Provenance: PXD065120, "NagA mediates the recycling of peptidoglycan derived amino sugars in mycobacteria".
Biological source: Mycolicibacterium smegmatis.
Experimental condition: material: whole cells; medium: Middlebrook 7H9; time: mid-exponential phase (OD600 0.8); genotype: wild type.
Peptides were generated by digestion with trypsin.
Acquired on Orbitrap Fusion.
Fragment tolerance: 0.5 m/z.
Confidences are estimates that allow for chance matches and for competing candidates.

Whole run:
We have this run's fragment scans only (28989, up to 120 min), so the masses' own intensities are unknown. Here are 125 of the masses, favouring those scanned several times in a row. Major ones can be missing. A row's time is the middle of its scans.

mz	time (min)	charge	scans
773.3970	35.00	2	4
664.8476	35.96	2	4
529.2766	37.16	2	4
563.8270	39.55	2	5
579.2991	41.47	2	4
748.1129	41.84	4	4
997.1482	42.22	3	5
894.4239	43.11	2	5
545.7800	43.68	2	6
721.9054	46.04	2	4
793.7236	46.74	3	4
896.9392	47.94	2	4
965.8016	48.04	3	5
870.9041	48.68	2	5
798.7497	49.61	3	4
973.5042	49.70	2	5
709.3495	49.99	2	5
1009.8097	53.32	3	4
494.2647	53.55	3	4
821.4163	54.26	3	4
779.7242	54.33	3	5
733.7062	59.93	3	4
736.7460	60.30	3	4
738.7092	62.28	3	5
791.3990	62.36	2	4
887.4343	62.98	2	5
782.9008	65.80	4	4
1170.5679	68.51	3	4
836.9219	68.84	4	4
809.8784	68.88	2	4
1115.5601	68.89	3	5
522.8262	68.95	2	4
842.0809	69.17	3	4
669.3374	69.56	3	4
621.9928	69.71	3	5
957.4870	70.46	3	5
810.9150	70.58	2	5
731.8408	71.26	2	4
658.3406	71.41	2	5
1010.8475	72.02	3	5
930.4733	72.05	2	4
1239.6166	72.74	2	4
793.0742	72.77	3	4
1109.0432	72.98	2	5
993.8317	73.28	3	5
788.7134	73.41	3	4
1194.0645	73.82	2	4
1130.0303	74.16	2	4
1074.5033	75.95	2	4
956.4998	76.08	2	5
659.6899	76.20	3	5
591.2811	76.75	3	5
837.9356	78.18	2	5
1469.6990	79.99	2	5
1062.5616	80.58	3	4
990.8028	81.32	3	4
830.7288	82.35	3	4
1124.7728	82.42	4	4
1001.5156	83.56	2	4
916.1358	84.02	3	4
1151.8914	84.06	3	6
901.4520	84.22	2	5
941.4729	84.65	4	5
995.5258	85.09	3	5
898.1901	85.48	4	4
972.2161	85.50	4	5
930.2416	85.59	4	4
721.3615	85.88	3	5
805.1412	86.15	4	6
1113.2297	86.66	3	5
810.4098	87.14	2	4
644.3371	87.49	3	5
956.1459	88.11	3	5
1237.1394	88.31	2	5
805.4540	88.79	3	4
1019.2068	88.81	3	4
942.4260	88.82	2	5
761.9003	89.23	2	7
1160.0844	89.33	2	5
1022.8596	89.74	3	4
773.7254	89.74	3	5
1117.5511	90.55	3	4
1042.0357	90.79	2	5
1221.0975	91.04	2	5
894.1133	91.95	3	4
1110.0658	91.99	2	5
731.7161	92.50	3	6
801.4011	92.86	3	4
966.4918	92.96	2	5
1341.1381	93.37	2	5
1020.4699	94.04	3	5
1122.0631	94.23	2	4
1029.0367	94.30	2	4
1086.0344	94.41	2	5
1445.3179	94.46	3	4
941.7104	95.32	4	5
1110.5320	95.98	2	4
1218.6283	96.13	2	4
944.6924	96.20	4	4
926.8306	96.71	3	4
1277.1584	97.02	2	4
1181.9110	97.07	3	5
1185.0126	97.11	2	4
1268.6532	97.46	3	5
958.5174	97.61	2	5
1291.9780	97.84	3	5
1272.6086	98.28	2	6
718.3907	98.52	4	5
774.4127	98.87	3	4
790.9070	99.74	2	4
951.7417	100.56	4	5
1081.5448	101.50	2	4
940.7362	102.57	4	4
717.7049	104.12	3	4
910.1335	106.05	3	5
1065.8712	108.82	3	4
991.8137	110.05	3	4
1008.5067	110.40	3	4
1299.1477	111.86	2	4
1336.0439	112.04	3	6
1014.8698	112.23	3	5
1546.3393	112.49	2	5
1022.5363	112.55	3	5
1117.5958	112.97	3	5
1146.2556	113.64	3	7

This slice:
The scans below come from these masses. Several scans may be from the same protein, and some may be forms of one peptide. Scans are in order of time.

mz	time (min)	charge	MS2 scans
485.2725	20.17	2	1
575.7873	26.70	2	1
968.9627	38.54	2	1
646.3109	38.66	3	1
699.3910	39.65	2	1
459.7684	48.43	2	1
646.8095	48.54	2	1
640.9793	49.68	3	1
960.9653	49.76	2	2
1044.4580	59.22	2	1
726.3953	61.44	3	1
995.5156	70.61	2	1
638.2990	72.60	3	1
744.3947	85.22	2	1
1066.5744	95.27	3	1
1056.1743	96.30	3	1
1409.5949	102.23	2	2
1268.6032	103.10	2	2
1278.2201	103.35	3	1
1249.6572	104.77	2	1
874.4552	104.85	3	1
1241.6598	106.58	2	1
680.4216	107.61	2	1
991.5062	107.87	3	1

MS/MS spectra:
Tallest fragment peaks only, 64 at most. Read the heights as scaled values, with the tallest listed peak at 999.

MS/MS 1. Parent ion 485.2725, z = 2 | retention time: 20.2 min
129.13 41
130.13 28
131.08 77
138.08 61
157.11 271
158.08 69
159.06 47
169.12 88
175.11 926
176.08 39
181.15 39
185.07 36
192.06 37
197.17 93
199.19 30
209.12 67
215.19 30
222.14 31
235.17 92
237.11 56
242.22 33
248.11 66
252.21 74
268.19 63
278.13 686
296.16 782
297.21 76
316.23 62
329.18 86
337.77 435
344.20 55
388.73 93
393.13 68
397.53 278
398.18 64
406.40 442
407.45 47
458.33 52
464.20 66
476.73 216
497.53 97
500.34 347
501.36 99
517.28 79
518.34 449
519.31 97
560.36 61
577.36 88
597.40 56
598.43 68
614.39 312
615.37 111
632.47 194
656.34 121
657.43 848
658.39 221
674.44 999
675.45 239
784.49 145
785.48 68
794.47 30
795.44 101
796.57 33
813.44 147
Sequences that fit: {"SAHPVFRR": "strong"}
Source protein: Glycogen debranching enzyme GlgX (glgX, I7GFV2)
Assigned peaks: 175.11 [y1], 577.36 [y4], 674.44 [y5], 337.77 [y5++], 406.40 [y6++], 296.16 [b3], 393.13 [b4], 197.17 [b4++], 795.44 [b7], 157.11 [y1-H2O], 560.36 [y4-NH3], 794.47 [y6-NH3], 278.13 [b3-H2O], 131.08 [a2], 268.19 [a3], 675.45 [y5 M+1], 796.57 [b7 M+1]

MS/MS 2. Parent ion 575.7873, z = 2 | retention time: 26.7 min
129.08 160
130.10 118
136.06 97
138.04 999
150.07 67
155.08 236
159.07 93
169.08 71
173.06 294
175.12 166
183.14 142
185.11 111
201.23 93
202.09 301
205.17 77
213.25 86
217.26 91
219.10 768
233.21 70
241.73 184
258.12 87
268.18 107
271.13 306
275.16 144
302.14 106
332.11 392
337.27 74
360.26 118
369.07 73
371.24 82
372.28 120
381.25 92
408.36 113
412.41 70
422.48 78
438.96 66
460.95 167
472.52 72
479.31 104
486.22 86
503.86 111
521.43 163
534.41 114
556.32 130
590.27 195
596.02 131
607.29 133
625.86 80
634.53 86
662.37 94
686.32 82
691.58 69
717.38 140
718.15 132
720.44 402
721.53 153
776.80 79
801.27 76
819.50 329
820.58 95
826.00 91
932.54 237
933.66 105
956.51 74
Sequences that fit: {"AM[+15.9949]LVLQAHHD": "very strong"}
Source protein: Glycogen debranching enzyme GlgX (glgX, I7GFV2)
Assigned peaks: 271.13 [y2], 479.31 [y4], 607.29 [y5], 720.44 [y6], 819.50 [y7], 932.54 [y8], 219.10 [b2], 332.11 [b3], 590.27 [y5-NH3], 721.53 [y6 M+1], 820.58 [y7 M+1], 933.66 [y8 M+1]

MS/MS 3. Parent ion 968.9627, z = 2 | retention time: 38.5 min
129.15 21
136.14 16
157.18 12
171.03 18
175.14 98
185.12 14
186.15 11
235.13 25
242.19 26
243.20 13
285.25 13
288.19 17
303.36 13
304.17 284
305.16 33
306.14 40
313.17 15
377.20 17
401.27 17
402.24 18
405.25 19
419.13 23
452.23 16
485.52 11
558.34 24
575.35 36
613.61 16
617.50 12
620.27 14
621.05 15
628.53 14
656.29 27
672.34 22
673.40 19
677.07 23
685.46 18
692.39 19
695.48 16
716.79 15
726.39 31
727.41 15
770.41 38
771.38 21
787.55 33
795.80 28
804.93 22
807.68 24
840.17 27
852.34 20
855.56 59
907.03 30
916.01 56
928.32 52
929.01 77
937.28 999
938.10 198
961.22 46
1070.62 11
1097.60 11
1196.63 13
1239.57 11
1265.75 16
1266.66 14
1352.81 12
Sequences that fit: {"SM[+15.9949]AVYLNGQGIPDRDER": "very strong"}
Source protein: Glycogen debranching enzyme GlgX (glgX, I7GFV2)
Assigned peaks: 175.14 [y1], 304.17 [y2], 419.13 [y3], 575.35 [y4], 787.55 [y6], 235.13 [b2], 306.14 [b3], 852.34 [b8], 558.34 [y4-NH3], 672.34 [y5-H2O], 770.41 [y6-NH3], 771.38 [y6-NH3 M+1]

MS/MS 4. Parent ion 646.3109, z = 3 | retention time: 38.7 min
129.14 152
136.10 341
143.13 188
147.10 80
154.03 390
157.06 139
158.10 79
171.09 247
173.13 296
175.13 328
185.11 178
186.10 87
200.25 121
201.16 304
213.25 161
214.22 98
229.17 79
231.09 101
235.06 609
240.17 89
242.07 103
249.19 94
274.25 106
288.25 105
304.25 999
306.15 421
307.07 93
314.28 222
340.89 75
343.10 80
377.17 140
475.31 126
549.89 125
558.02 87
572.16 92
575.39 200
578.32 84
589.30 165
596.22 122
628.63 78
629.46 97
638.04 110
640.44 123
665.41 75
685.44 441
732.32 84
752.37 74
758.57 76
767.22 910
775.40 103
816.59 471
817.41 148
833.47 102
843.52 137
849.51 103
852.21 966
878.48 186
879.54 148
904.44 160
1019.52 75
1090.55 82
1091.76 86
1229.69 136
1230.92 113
The same neutral mass as scan 3, in a different charge state and at about the same time. Recurring here: scan 3's b2, b3, y1, y2 and y4.
Sequences that fit: {"SM[+15.9949]AVYLNGQGIPDRDER": "very strong"}
Source protein: Glycogen debranching enzyme GlgX (glgX, I7GFV2)
Assigned peaks: 175.13 [y1], 304.25 [y2], 575.39 [y4], 572.16 [y10++], 628.63 [y11++], 685.44 [y12++], 767.22 [y13++], 816.59 [y14++], 852.21 [y15++], 235.06 [b2], 306.15 [b3], 157.06 [y1-H2O], 1019.52 [b10-H2O], 377.17 [a4], 288.25 [y4++ or b3-H2O], 640.44 [parent-H2O+++], 136.10 [imm(Y)]

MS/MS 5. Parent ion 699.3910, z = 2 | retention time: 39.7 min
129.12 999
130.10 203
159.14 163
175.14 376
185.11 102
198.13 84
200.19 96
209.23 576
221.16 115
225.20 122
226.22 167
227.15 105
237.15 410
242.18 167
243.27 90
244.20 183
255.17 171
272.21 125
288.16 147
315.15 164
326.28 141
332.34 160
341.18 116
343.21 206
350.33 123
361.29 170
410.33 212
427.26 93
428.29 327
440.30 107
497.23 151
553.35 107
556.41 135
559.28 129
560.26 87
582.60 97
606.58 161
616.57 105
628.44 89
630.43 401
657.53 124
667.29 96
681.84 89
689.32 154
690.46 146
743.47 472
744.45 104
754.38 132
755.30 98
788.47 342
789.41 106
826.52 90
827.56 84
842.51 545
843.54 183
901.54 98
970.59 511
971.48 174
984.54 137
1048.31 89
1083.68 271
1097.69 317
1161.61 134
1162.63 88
Sequences that fit: {"ADKLQVLASEAPR": "very strong"}
Source protein: Amino acid-binding ACT (MSMEI_2303, I7FJ13)
Assigned peaks: 175.14 [y1], 272.21 [y2], 343.21 [y3], 559.28 [y5], 630.43 [y6], 743.47 [y7], 842.51 [y8], 970.59 [y9], 1083.68 [y10], 606.58 [y11++], 315.15 [b3], 428.29 [b4], 556.41 [b5], 255.17 [y2-NH3], 410.33 [b4-H2O], 159.14 [a2], 744.45 [y7 M+1], 843.54 [y8 M+1], 971.48 [y9 M+1]

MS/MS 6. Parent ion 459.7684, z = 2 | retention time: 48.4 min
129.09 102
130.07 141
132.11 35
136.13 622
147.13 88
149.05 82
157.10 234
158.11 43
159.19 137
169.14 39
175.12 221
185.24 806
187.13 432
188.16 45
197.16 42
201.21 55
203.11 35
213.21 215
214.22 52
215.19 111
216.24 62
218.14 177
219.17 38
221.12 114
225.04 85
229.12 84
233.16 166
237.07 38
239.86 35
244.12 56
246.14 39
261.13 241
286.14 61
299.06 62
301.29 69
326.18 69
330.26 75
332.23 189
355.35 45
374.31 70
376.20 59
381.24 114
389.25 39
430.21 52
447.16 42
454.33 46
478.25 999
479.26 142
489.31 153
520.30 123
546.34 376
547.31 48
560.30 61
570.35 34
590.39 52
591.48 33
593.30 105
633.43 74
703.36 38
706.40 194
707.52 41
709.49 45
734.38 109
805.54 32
Sequences that fit: {"LVLDPYAK": "very strong"}
Source protein: Glycogen debranching enzyme GlgX (glgX, I7GFV2)
Assigned peaks: 147.13 [y1], 218.14 [y2], 381.24 [y3], 478.25 [y4], 593.30 [y5], 706.40 [y6], 805.54 [y7], 213.21 [b2], 326.18 [b3], 129.09 [y1-H2O], 130.07 [y1-NH3], 201.21 [y2-NH3], 520.30 [b5-H2O], 185.24 [a2], 136.13 [imm(Y)], 479.26 [y4 M+1], 707.52 [y6 M+1]

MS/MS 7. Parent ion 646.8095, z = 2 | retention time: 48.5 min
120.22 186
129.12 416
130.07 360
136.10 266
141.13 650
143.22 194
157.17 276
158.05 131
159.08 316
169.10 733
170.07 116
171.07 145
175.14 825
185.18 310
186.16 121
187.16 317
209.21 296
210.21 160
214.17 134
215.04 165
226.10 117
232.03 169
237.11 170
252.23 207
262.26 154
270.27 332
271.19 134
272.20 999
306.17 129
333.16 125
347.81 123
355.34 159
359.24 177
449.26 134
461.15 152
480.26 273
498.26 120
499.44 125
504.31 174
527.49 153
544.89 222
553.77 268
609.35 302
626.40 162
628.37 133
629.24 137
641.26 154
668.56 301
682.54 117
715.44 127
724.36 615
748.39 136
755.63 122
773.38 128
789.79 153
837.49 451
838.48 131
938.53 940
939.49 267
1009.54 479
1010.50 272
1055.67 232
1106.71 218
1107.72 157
Sequences that fit: {"GEPATLDEFASR": "very strong"}
Source protein: Glycogen debranching enzyme GlgX (glgX, I7GFV2)
Assigned peaks: 175.14 [y1], 262.26 [y2], 333.16 [y3], 480.26 [y4], 609.35 [y5], 724.36 [y6], 837.49 [y7], 938.53 [y8], 1009.54 [y9], 1106.71 [y10], 553.77 [y10++], 187.16 [b2], 355.34 [b4], 157.17 [y1-H2O], 169.10 [b2-H2O], 159.08 [a2], 120.22 [imm(F)], 838.48 [y7 M+1], 939.49 [y8 M+1], 1010.50 [y9 M+1], 1107.72 [y10 M+1]

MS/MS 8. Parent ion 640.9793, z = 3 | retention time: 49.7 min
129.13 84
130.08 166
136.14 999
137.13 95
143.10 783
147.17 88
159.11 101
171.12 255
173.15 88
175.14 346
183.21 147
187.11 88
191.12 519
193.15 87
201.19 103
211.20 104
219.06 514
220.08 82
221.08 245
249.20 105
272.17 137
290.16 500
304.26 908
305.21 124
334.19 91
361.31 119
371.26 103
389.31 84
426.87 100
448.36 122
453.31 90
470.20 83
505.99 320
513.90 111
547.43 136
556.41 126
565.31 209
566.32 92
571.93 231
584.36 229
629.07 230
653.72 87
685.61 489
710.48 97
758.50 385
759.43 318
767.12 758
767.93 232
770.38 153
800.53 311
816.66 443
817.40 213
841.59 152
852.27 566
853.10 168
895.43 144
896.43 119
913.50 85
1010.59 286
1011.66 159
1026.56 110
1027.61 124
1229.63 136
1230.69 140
Compared with scan 3, this peptide measures about 15.99 Da lighter. The peaks in common include that scan's y1 and y2. Shifted by that mass: that scan's b2 to 219.06, b3 to 290.16.
Sequences that fit: {"SMAVYLNGQGIPDRDER": "very strong"}
Source protein: Glycogen debranching enzyme GlgX (glgX, I7GFV2)
Assigned peaks: 175.14 [y1], 304.26 [y2], 571.93 [y10++], 629.07 [y11++], 685.61 [y12++], 767.12 [y13++], 816.66 [y14++], 852.27 [y15++], 219.06 [b2], 290.16 [b3], 389.31 [b4], 770.38 [y6-NH3], 272.17 [b3-H2O], 371.26 [b4-H2O], 800.53 [b15-H2O++], 191.12 [a2], 136.14 [imm(Y)]

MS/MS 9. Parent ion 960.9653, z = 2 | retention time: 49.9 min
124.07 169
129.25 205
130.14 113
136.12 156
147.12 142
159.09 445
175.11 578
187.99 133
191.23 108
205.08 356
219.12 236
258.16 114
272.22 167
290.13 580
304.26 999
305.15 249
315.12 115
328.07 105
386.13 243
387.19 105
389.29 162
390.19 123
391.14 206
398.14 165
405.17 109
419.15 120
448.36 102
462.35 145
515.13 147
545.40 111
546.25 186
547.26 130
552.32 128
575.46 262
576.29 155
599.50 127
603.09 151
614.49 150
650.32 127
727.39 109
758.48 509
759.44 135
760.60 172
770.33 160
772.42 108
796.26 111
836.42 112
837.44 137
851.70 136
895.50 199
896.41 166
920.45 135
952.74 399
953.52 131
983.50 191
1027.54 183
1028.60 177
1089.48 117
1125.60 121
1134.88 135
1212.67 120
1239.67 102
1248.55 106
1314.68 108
The same neutral mass as scan 8, at another charge and at about the same time. The peaks in common include that scan's b2, b3, b4, y1 and y2.
Sequences that fit: {"SMAVYLNGQGIPDRDER": "very strong"}
Source protein: Glycogen debranching enzyme GlgX (glgX, I7GFV2)
Assigned peaks: 175.11 [y1], 304.26 [y2], 419.15 [y3], 575.46 [y4], 219.12 [b2], 290.13 [b3], 389.29 [b4], 552.32 [b5], 836.42 [b8], 1125.60 [y10-NH3], 1239.67 [y11-NH3], 272.22 [b3-H2O], 191.23 [a2], 136.12 [imm(Y)]

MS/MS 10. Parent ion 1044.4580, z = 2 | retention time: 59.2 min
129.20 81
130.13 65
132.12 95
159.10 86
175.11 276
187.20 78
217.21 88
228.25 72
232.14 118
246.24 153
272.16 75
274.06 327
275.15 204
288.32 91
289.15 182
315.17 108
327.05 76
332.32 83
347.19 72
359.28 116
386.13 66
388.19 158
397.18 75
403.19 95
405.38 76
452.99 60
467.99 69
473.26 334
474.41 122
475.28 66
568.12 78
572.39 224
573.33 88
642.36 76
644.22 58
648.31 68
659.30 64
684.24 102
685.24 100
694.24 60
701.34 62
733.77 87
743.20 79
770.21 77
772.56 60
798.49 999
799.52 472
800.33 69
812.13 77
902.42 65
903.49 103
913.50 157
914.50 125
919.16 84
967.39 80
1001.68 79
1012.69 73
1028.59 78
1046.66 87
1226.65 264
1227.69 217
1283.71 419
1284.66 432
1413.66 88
Sequences that fit: {"SWNC[+57.0215]GAEGPTDDPEVNALR": "very strong"}
Source protein: Glycogen debranching enzyme GlgX (glgX, I7GFV2)
Assigned peaks: 175.11 [y1], 288.32 [y2], 359.28 [y3], 473.26 [y4], 572.39 [y5], 701.34 [y6], 798.49 [y7], 913.50 [y8], 1028.59 [y9], 1226.65 [y11], 1283.71 [y12], 642.36 [y12++], 274.06 [b2], 388.19 [b3], 659.30 [b6-NH3], 246.24 [a2], 648.31 [a6], 159.10 [imm(W)], 474.41 [y4 M+1], 573.33 [y5 M+1], 799.52 [y7 M+1], 1227.69 [y11 M+1]

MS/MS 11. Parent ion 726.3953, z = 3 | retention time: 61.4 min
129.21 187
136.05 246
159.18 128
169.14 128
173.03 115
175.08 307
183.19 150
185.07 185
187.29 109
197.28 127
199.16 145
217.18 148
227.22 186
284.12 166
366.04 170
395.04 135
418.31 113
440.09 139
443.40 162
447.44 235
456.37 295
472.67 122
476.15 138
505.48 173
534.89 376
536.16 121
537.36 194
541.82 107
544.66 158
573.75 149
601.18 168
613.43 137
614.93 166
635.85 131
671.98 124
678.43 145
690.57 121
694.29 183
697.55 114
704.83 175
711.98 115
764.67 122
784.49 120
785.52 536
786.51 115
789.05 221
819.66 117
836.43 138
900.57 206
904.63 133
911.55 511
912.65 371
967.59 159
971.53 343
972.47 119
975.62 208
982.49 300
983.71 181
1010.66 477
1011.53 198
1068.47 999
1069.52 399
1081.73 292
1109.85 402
Sequences that fit: {"ALTRPGTTLVVPADGYYQVR": "very strong"}
Source protein: Cys/Met metabolism pyridoxal-phosphate-dependent enzyme (MSMEI_2334, I7FZX1)
Assigned peaks: 175.08 [y1], 785.52 [y6], 900.57 [y7], 971.53 [y8], 1068.47 [y9], 534.89 [y9++], 690.57 [y12++], 185.07 [b2], 697.55 [b7], 911.55 [b9], 456.37 [b9++], 1010.66 [b10], 1109.85 [b11], 136.05 [imm(Y)], 786.51 [y6 M+1], 912.65 [b9 M+1], 972.47 [y8 M+1], 1011.53 [b10 M+1], 1069.52 [y9 M+1]

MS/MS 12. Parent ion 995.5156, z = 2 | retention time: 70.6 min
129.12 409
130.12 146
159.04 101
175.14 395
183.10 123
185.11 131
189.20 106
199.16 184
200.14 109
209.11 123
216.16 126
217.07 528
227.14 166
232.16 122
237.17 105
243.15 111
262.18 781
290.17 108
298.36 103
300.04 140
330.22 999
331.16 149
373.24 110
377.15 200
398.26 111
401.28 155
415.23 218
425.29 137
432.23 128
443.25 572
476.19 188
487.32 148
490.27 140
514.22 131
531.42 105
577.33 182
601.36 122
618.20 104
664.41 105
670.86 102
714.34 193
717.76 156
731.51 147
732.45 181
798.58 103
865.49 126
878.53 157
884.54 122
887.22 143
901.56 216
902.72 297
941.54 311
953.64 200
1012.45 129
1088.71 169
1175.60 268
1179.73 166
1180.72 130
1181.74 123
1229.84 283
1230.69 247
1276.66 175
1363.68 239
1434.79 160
Sequences that fit: {"SELLIASTSFGGIHTSVDR": "very strong"}
Source protein: Cys/Met metabolism pyridoxal-phosphate-dependent enzyme (MSMEI_2334, I7FZX1)
Assigned peaks: 175.14 [y1], 290.17 [y2], 476.19 [y4], 577.33 [y5], 941.54 [y9], 1175.60 [y11], 1363.68 [y13], 1434.79 [y14], 217.07 [b2], 330.22 [b3], 443.25 [b4], 199.16 [b2-H2O], 425.29 [b4-H2O], 189.20 [a2], 415.23 [a4], 714.34 [y6 or b7], 884.54 [y8 or b9-H2O], 1088.71 [y10 or b11-H2O], 1276.66 [y12 or b13]

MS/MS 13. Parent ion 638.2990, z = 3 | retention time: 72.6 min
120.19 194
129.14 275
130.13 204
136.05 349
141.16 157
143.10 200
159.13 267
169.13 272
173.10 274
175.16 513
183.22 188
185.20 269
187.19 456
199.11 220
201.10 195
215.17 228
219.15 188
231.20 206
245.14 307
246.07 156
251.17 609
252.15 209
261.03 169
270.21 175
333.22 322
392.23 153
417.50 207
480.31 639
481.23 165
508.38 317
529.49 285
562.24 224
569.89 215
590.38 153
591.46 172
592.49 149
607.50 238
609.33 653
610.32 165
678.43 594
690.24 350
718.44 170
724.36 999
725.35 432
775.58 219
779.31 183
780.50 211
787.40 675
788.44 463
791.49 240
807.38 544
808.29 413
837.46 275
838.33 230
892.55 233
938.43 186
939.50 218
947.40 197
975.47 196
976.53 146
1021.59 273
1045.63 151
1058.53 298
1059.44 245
Relative to scan 7, this peptide measures about 620.27 Da heavier. Shared peaks include that scan's y1, y3, y4, y5, y6, y7 and y8. Moved by the same mass: that scan's b2 to 807.38 (b6 here), b4 to 975.47 (b8 here).
Sequences that fit: {"DYWRGEPATLDEFASR": "very strong"}
Source protein: Glycogen debranching enzyme GlgX (glgX, I7GFV2)
Assigned peaks: 175.16 [y1], 333.22 [y3], 480.31 [y4], 609.33 [y5], 724.36 [y6], 837.46 [y7], 938.43 [y8], 678.43 [b5], 807.38 [b6], 975.47 [b8], 245.14 [y2-NH3], 261.03 [b2-H2O], 1058.53 [b9-H2O], 251.17 [a2], 120.19 [imm(F)], 136.05 [imm(Y)], 159.13 [imm(W)], 481.23 [y4 M+1], 610.32 [y5 M+1], 725.35 [y6 M+1], 976.53 [b8 M+1], 1059.44 [b9-H2O M+1]

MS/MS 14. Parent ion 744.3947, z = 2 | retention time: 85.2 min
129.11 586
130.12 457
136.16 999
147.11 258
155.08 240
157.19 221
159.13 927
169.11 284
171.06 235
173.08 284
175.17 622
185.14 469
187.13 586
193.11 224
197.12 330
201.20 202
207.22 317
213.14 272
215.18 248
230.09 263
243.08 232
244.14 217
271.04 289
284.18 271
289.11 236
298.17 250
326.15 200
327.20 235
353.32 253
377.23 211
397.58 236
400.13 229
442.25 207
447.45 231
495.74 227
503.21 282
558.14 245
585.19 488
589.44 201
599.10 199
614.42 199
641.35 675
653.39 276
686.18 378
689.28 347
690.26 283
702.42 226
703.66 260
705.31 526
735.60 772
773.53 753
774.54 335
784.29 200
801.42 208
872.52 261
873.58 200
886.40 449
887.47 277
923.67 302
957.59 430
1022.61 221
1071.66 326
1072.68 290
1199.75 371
Sequences that fit: {"QC[+57.0215]QNALALAVMLR": "very strong"}
Source protein: Cys/Met metabolism pyridoxal-phosphate-dependent enzyme (MSMEI_2334, I7FZX1)
Assigned peaks: 175.17 [y1], 589.44 [y5], 702.42 [y6], 773.53 [y7], 886.40 [y8], 957.59 [y9], 1071.66 [y10], 1199.75 [y11], 289.11 [b2], 157.19 [y1-H2O], 271.04 [b2-H2O], 400.13 [b3-NH3], 585.19 [b5-NH3], 503.21 [a4], 735.60 [parent-H2O++], 774.54 [y7 M+1], 887.47 [y8 M+1]

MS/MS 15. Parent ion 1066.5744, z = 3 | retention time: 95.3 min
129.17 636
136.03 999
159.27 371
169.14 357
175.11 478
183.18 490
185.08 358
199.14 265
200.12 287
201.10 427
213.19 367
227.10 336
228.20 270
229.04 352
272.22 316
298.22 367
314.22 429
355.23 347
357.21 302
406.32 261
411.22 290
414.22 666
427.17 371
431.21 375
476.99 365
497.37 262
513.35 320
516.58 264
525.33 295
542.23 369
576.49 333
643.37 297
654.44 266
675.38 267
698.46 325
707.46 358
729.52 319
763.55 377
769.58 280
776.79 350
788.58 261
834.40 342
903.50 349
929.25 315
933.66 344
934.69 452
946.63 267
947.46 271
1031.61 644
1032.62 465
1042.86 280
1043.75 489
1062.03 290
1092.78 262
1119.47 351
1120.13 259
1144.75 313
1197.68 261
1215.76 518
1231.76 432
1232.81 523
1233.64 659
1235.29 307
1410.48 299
Sequences that fit: {"KATLVVDNTTATPMGQQPLSLGADLVVASATK": "strong"}
Source protein: Cys/Met metabolism pyridoxal-phosphate-dependent enzyme (MSMEI_2334, I7FZX1)
Assigned peaks: 406.32 [y4], 576.49 [y6], 675.38 [y7], 788.58 [y8], 903.50 [y9], 1031.61 [y11], 516.58 [y11++], 1144.75 [y12], 1231.76 [y13], 1042.86 [y21++], 200.12 [b2], 414.22 [b4], 513.35 [b5], 1043.75 [b10], 1215.76 [b12], 129.17 [y1-H2O], 1197.68 [b12-H2O], 1032.62 [y11 M+1]

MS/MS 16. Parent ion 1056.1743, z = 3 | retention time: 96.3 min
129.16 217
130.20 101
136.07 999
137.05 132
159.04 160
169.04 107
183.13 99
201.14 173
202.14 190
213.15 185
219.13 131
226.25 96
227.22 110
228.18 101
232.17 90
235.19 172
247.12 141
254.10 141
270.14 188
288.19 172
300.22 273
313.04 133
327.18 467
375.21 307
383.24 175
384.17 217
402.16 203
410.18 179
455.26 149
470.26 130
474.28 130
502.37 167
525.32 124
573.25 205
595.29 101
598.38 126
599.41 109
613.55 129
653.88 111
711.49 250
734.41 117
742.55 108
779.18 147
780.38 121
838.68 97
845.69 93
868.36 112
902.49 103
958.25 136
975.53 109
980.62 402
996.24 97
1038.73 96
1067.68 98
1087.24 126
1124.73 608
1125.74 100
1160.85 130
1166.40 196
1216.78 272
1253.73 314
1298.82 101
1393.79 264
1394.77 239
Sequences that fit: {"YYMDYTGTGNSLNVGHPHALQLIMDSLR": "strong"}
Source protein: Glycogen debranching enzyme GlgX (glgX, I7GFV2)
Assigned peaks: 288.19 [y2], 375.21 [y3], 734.41 [y6], 975.53 [y8], 1393.79 [y12], 327.18 [b2], 573.25 [b4], 1166.40 [b10], 1160.85 [b21++], 136.07 [imm(Y)], 1394.77 [y12 M+1]

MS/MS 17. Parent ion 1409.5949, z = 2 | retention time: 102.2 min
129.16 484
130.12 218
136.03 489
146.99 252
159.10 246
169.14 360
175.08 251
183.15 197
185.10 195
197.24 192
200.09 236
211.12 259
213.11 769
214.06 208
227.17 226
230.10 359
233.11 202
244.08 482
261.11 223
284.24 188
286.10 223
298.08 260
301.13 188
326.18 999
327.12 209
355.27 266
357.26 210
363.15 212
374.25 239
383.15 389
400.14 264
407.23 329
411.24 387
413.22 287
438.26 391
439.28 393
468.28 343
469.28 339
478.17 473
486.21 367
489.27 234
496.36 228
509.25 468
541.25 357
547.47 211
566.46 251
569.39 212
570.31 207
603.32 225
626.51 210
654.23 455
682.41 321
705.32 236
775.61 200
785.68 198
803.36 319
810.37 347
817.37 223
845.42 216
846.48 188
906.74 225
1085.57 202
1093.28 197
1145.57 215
Sequences that fit: {"LPDIGWYAPDGSEM[+15.9949]TDEDWDAGYAK": "strong"}
Source protein: Glycogen debranching enzyme GlgX (glgX, I7GFV2)
Assigned peaks: 146.99 [y1], 438.26 [y4], 509.25 [y5], 810.37 [y7], 211.12 [b2], 326.18 [b3], 439.28 [b4], 496.36 [b5], 682.41 [b6], 845.42 [b7], 129.16 [y1-H2O], 200.09 [y2-H2O], 363.15 [y3-H2O], 183.15 [a2], 411.24 [a4], 468.28 [a5], 817.37 [y14++ or a7], 136.03 [imm(Y)], 159.10 [imm(W)]

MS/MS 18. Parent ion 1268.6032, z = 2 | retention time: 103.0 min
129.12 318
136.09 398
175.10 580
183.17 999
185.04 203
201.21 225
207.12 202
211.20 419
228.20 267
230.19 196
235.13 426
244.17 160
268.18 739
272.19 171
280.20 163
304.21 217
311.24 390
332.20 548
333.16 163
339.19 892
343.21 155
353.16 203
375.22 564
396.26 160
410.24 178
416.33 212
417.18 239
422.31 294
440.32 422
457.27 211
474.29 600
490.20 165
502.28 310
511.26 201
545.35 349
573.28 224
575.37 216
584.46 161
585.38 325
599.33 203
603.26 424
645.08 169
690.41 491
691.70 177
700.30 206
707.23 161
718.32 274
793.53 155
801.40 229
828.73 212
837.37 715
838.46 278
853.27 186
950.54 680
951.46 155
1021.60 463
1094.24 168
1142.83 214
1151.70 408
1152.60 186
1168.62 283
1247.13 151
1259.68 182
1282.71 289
Sequences that fit: {"AYPLGATYDGSGTNFALFSEVAER": "very strong"}
Source protein: Glycogen debranching enzyme GlgX (glgX, I7GFV2)
Assigned peaks: 175.10 [y1], 375.22 [y3], 474.29 [y4], 603.26 [y5], 690.41 [y6], 950.54 [y8], 1021.60 [y9], 1168.62 [y10], 1282.71 [y11], 1151.70 [y22++], 235.13 [b2], 332.20 [b3], 502.28 [b5], 573.28 [b6], 457.27 [y4-NH3], 207.12 [a2], 417.18 [a4], 545.35 [a6], 304.21 [y2 or a3], 837.37 [y7 or b8], 1259.68 [parent-H2O++], 136.09 [imm(Y)], 951.46 [y8 M+1]

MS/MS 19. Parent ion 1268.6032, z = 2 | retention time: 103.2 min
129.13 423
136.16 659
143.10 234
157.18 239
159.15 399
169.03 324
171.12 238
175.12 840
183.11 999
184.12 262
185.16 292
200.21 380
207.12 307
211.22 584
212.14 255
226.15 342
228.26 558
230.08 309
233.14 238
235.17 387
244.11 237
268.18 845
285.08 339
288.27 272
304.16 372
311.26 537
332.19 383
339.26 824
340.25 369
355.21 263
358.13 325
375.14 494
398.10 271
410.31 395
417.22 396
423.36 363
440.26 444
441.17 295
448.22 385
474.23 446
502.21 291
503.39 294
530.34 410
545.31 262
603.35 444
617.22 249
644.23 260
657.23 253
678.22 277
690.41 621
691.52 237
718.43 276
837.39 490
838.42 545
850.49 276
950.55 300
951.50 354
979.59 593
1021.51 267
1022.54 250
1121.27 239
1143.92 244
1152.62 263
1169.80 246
The same precursor as scan 18 and at about the same time. Recurring here: scan 18's b5, y1, y3, y4, y5, y6, y8 and y9.
Sequences that fit: {"AYPLGATYDGSGTNFALFSEVAER": "very strong"}
Source protein: Glycogen debranching enzyme GlgX (glgX, I7GFV2)
Assigned peaks: 175.12 [y1], 375.14 [y3], 474.23 [y4], 603.35 [y5], 690.41 [y6], 950.55 [y8], 1021.51 [y9], 850.49 [y16++], 235.17 [b2], 332.19 [b3], 502.21 [b5], 157.18 [y1-H2O], 207.12 [a2], 417.22 [a4], 545.31 [a6], 304.16 [y2 or a3], 837.39 [y7 or b8], 136.16 [imm(Y)], 691.52 [y6 M+1]

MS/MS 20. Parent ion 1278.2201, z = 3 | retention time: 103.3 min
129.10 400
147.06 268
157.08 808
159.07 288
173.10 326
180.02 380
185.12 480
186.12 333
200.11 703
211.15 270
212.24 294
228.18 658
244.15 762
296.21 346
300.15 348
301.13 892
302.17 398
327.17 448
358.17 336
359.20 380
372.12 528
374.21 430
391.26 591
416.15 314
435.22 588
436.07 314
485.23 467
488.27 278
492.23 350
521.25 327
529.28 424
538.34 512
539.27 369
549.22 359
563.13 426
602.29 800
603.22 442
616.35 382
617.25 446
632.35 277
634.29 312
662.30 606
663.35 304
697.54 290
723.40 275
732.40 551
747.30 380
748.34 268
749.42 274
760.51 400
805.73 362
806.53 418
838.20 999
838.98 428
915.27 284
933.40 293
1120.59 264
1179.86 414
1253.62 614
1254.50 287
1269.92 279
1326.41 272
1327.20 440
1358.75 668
Sequences that fit: {"AIDGQFDWGQPLFSYNFGDPDSRNDDDSAPNM[+15.9949]PK": "strong"}
Source protein: Glycogen debranching enzyme GlgX (glgX, I7GFV2)
Assigned peaks: 147.06 [y1], 244.15 [y2], 391.26 [y3], 602.29 [y5], 616.35 [y17+++], 1179.86 [y21++], 185.12 [b2], 300.15 [b3], 485.23 [b5], 632.35 [b6], 747.30 [b7], 933.40 [b8], 129.10 [y1-H2O], 488.27 [y4-NH3], 157.08 [a2], 159.07 [imm(W)]

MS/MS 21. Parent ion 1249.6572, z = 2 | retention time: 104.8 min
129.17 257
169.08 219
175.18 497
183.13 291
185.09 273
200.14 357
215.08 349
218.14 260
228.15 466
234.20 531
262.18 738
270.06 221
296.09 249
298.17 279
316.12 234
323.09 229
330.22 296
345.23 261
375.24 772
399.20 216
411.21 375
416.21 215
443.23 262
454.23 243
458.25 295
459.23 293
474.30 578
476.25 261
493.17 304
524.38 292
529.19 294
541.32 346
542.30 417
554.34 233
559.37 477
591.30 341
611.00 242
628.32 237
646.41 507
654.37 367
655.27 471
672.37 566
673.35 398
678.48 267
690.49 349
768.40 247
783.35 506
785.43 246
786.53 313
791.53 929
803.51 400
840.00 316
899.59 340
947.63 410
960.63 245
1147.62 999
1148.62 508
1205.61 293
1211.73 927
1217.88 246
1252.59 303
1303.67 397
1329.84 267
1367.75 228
Sequences that fit: {"NFITTLLLSQGVPM[+15.9949]LAHGDELGR": "very strong"}
Source protein: Glycogen debranching enzyme GlgX (glgX, I7GFV2)
Assigned peaks: 175.18 [y1], 345.23 [y3], 474.30 [y4], 646.41 [y6], 783.35 [y7], 1211.73 [y11], 1367.75 [y13], 262.18 [b2], 375.24 [b3], 476.25 [b4], 690.49 [b6], 803.51 [b7], 628.32 [y6-H2O], 458.25 [b4-H2O], 559.37 [b5-H2O], 672.37 [b6-H2O], 785.43 [b7-H2O], 786.53 [b7-NH3], 899.59 [b8-NH3], 234.20 [a2]

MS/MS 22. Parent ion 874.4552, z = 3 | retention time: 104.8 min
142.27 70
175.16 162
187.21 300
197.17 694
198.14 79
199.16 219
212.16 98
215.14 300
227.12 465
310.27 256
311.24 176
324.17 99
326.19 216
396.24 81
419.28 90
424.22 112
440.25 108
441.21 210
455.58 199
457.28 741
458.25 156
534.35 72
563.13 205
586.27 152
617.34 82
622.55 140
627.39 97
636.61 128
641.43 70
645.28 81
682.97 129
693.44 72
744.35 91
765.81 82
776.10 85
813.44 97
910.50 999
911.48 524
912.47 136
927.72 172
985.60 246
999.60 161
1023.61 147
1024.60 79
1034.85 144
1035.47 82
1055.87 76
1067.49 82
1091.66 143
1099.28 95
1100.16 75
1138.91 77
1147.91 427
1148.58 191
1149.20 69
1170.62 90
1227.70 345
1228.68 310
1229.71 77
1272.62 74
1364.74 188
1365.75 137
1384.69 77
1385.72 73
Sequences that fit: {"ITLPEVDGFVWHGFIPNIEPGQR": "very strong"}
Source protein: Glycogen debranching enzyme GlgX (glgX, I7GFV2)
Assigned peaks: 175.16 [y1], 457.28 [y4], 586.27 [y5], 813.44 [y7], 910.50 [y8], 1023.61 [y9], 1170.62 [y10], 1227.70 [y11], 1364.74 [y12], 682.97 [y12++], 776.10 [y13++], 927.72 [y16++], 1034.85 [y18++], 1099.28 [y19++], 1147.91 [y20++], 215.14 [b2], 440.25 [y4-NH3], 197.17 [b2-H2O], 310.27 [b3-H2O], 187.21 [a2], 455.58 [y12+++ or y8++], 458.25 [y4 M+1], 911.48 [y8 M+1], 1024.60 [y9 M+1], 1228.68 [y11 M+1], 1365.75 [y12 M+1]

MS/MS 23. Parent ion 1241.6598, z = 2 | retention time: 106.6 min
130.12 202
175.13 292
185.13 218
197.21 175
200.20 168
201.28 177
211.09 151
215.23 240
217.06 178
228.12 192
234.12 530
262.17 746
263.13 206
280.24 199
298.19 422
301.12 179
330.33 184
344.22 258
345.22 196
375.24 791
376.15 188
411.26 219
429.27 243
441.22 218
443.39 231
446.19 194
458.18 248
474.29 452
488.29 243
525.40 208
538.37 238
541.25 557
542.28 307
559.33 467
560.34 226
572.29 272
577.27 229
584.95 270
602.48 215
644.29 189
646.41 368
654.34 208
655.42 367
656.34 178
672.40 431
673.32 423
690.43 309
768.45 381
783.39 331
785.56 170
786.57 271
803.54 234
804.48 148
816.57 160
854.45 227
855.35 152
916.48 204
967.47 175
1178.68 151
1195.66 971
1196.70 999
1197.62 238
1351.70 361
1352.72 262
Compared with scan 21, the neutral mass is about 15.99 Da lighter. Shared peaks include scan 21's b3, b6, b7, y1, y3, y4, y6 and y7. Moved by the same mass: that scan's y11 to 1195.66, y13 to 1351.70.
Sequences that fit: {"NFITTLLLSQGVPMLAHGDELGR": "very strong"}
Source protein: Glycogen debranching enzyme GlgX (glgX, I7GFV2)
Assigned peaks: 175.13 [y1], 345.22 [y3], 474.29 [y4], 646.41 [y6], 783.39 [y7], 854.45 [y8], 967.47 [y9], 1195.66 [y11], 1351.70 [y13], 262.17 [b2], 375.24 [b3], 577.27 [b5], 690.43 [b6], 803.54 [b7], 916.48 [b8], 215.23 [y2-NH3], 572.29 [y5-NH3], 458.18 [b4-H2O], 559.33 [b5-H2O], 672.40 [b6-H2O], 785.56 [b7-H2O], 786.57 [b7-NH3], 234.12 [a2], 376.15 [b3 M+1], 804.48 [b7 M+1], 855.35 [y8 M+1], 1352.72 [y13 M+1]

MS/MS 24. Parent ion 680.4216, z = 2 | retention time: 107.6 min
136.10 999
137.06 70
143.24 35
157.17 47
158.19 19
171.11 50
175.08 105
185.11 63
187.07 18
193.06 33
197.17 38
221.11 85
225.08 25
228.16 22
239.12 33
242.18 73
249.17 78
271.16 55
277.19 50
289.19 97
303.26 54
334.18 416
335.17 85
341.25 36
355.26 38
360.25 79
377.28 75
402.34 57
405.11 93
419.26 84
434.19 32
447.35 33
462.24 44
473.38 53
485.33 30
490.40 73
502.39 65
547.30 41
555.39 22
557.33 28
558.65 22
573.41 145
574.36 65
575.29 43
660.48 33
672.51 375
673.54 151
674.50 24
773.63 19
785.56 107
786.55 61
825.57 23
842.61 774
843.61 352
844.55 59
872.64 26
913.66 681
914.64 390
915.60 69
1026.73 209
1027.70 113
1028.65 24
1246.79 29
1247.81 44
Sequences that fit: {"LGYLAGIVATILR": "very strong"}
Source protein: Amino acid-binding ACT (MSMEI_2303, I7FJ13)
Assigned peaks: 175.08 [y1], 502.39 [y4], 573.41 [y5], 672.51 [y6], 785.56 [y7], 842.61 [y8], 913.66 [y9], 1026.73 [y10], 1246.79 [y12], 171.11 [b2], 334.18 [b3], 447.35 [b4], 157.17 [y1-H2O], 271.16 [y2-NH3], 485.33 [y4-NH3], 555.39 [y5-H2O], 825.57 [y8-NH3], 557.33 [b6-H2O], 143.24 [a2], 419.26 [a4], 490.40 [a5], 660.48 [a7], 136.10 [imm(Y)], 574.36 [y5 M+1], 673.54 [y6 M+1], 786.55 [y7 M+1], 843.61 [y8 M+1], 914.64 [y9 M+1], 1027.70 [y10 M+1]

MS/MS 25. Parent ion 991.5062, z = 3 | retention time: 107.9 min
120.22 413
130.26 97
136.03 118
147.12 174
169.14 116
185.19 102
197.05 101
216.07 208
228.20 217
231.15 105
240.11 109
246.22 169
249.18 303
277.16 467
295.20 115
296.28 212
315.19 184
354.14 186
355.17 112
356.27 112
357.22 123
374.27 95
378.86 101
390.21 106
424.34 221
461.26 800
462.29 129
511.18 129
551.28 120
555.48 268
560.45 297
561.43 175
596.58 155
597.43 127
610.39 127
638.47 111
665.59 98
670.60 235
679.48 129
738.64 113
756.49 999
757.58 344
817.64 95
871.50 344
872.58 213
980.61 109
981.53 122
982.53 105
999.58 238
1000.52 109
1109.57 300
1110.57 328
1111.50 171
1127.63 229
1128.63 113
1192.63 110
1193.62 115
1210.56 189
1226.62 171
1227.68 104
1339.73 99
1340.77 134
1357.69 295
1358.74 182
Sequences that fit: {"EFYDVDRLATFFELVQQDPVVSQVK": "very strong"}
Source protein: Glycogen debranching enzyme GlgX (glgX, I7GFV2)
Assigned peaks: 147.12 [y1], 246.22 [y2], 374.27 [y3], 461.26 [y4], 231.15 [y4++], 560.45 [y5], 756.49 [y7], 378.86 [y7++], 871.50 [y8], 999.58 [y9], 1127.63 [y10], 1226.62 [y11], 670.60 [y12++], 277.16 [b2], 1109.57 [b9], 555.48 [b9++], 1210.56 [b10], 1357.69 [b11], 679.48 [b11++], 817.64 [b13++], 228.20 [y2-H2O], 357.22 [y3-NH3], 981.53 [y9-H2O], 1110.57 [y10-NH3], 1192.63 [b10-H2O], 1193.62 [b10-NH3], 249.18 [a2], 120.22 [imm(F)], 136.03 [imm(Y)], 462.29 [y4 M+1], 757.58 [y7 M+1], 872.58 [y8 M+1], 1000.52 [y9 M+1], 1111.50 [y10-NH3 M+1], 1128.63 [y10 M+1], 1227.68 [y11 M+1], 1358.74 [b11 M+1]

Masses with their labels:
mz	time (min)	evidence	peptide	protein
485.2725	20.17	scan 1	SAHPVFRR	glgX
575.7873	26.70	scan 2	AM[+15.9949]LVLQAHHD	glgX
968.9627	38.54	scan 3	SM[+15.9949]AVYLNGQGIPDRDER	glgX
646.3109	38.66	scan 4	SM[+15.9949]AVYLNGQGIPDRDER	glgX
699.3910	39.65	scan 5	ADKLQVLASEAPR	Amino acid-binding ACT (I7FJ13)
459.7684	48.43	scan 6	LVLDPYAK	glgX
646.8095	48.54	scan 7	GEPATLDEFASR	glgX
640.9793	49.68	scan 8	SMAVYLNGQGIPDRDER	glgX
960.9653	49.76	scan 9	SMAVYLNGQGIPDRDER	glgX
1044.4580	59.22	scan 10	SWNC[+57.0215]GAEGPTDDPEVNALR	glgX
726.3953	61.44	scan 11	ALTRPGTTLVVPADGYYQVR	Cys/Met metabolism pyridoxal-phosphate-dependent enzyme (I7FZX1)
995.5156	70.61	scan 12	SELLIASTSFGGIHTSVDR	Cys/Met metabolism pyridoxal-phosphate-dependent enzyme (I7FZX1)
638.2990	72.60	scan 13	DYWRGEPATLDEFASR	glgX
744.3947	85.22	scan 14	QC[+57.0215]QNALALAVMLR	Cys/Met metabolism pyridoxal-phosphate-dependent enzyme (I7FZX1)
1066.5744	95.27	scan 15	KATLVVDNTTATPMGQQPLSLGADLVVASATK	Cys/Met metabolism pyridoxal-phosphate-dependent enzyme (I7FZX1)
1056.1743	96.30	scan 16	YYMDYTGTGNSLNVGHPHALQLIMDSLR	glgX
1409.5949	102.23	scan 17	LPDIGWYAPDGSEM[+15.9949]TDEDWDAGYAK	glgX
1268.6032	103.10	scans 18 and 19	AYPLGATYDGSGTNFALFSEVAER	glgX
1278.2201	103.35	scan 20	AIDGQFDWGQPLFSYNFGDPDSRNDDDSAPNM[+15.9949]PK	glgX
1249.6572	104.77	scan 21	NFITTLLLSQGVPM[+15.9949]LAHGDELGR	glgX
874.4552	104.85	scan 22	ITLPEVDGFVWHGFIPNIEPGQR	glgX
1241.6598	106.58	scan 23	NFITTLLLSQGVPMLAHGDELGR	glgX
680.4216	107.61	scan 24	LGYLAGIVATILR	Amino acid-binding ACT (I7FJ13)
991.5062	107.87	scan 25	EFYDVDRLATFFELVQQDPVVSQVK	glgX

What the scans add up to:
- Scans 1, 2, 3, 4, 6, 7, 8, 9, 10, 13, 16, 17, 18, 19, 20, 21, 22, 23 and 25: 14 peptides of Glycogen debranching enzyme GlgX (glgX, I7GFV2). These scans cover residues 8-31, 50-72, 94-135, 306-333, 355-379, 414-429, 486-504, 510-532, 571-578, 595-636 and 696-705 of its 705 residues.
- Scans 5 and 24: 2 peptides of Amino acid-binding ACT (MSMEI_2303, I7FJ13). These scans cover residues 102-114 and 207-219 of its 219 residues.
- Scans 11, 12, 14 and 15: 4 peptides of Cys/Met metabolism pyridoxal-phosphate-dependent enzyme (MSMEI_2334, I7FZX1). These scans cover residues 88-107, 165-196, 253-265 and 315-333 of its 369 residues.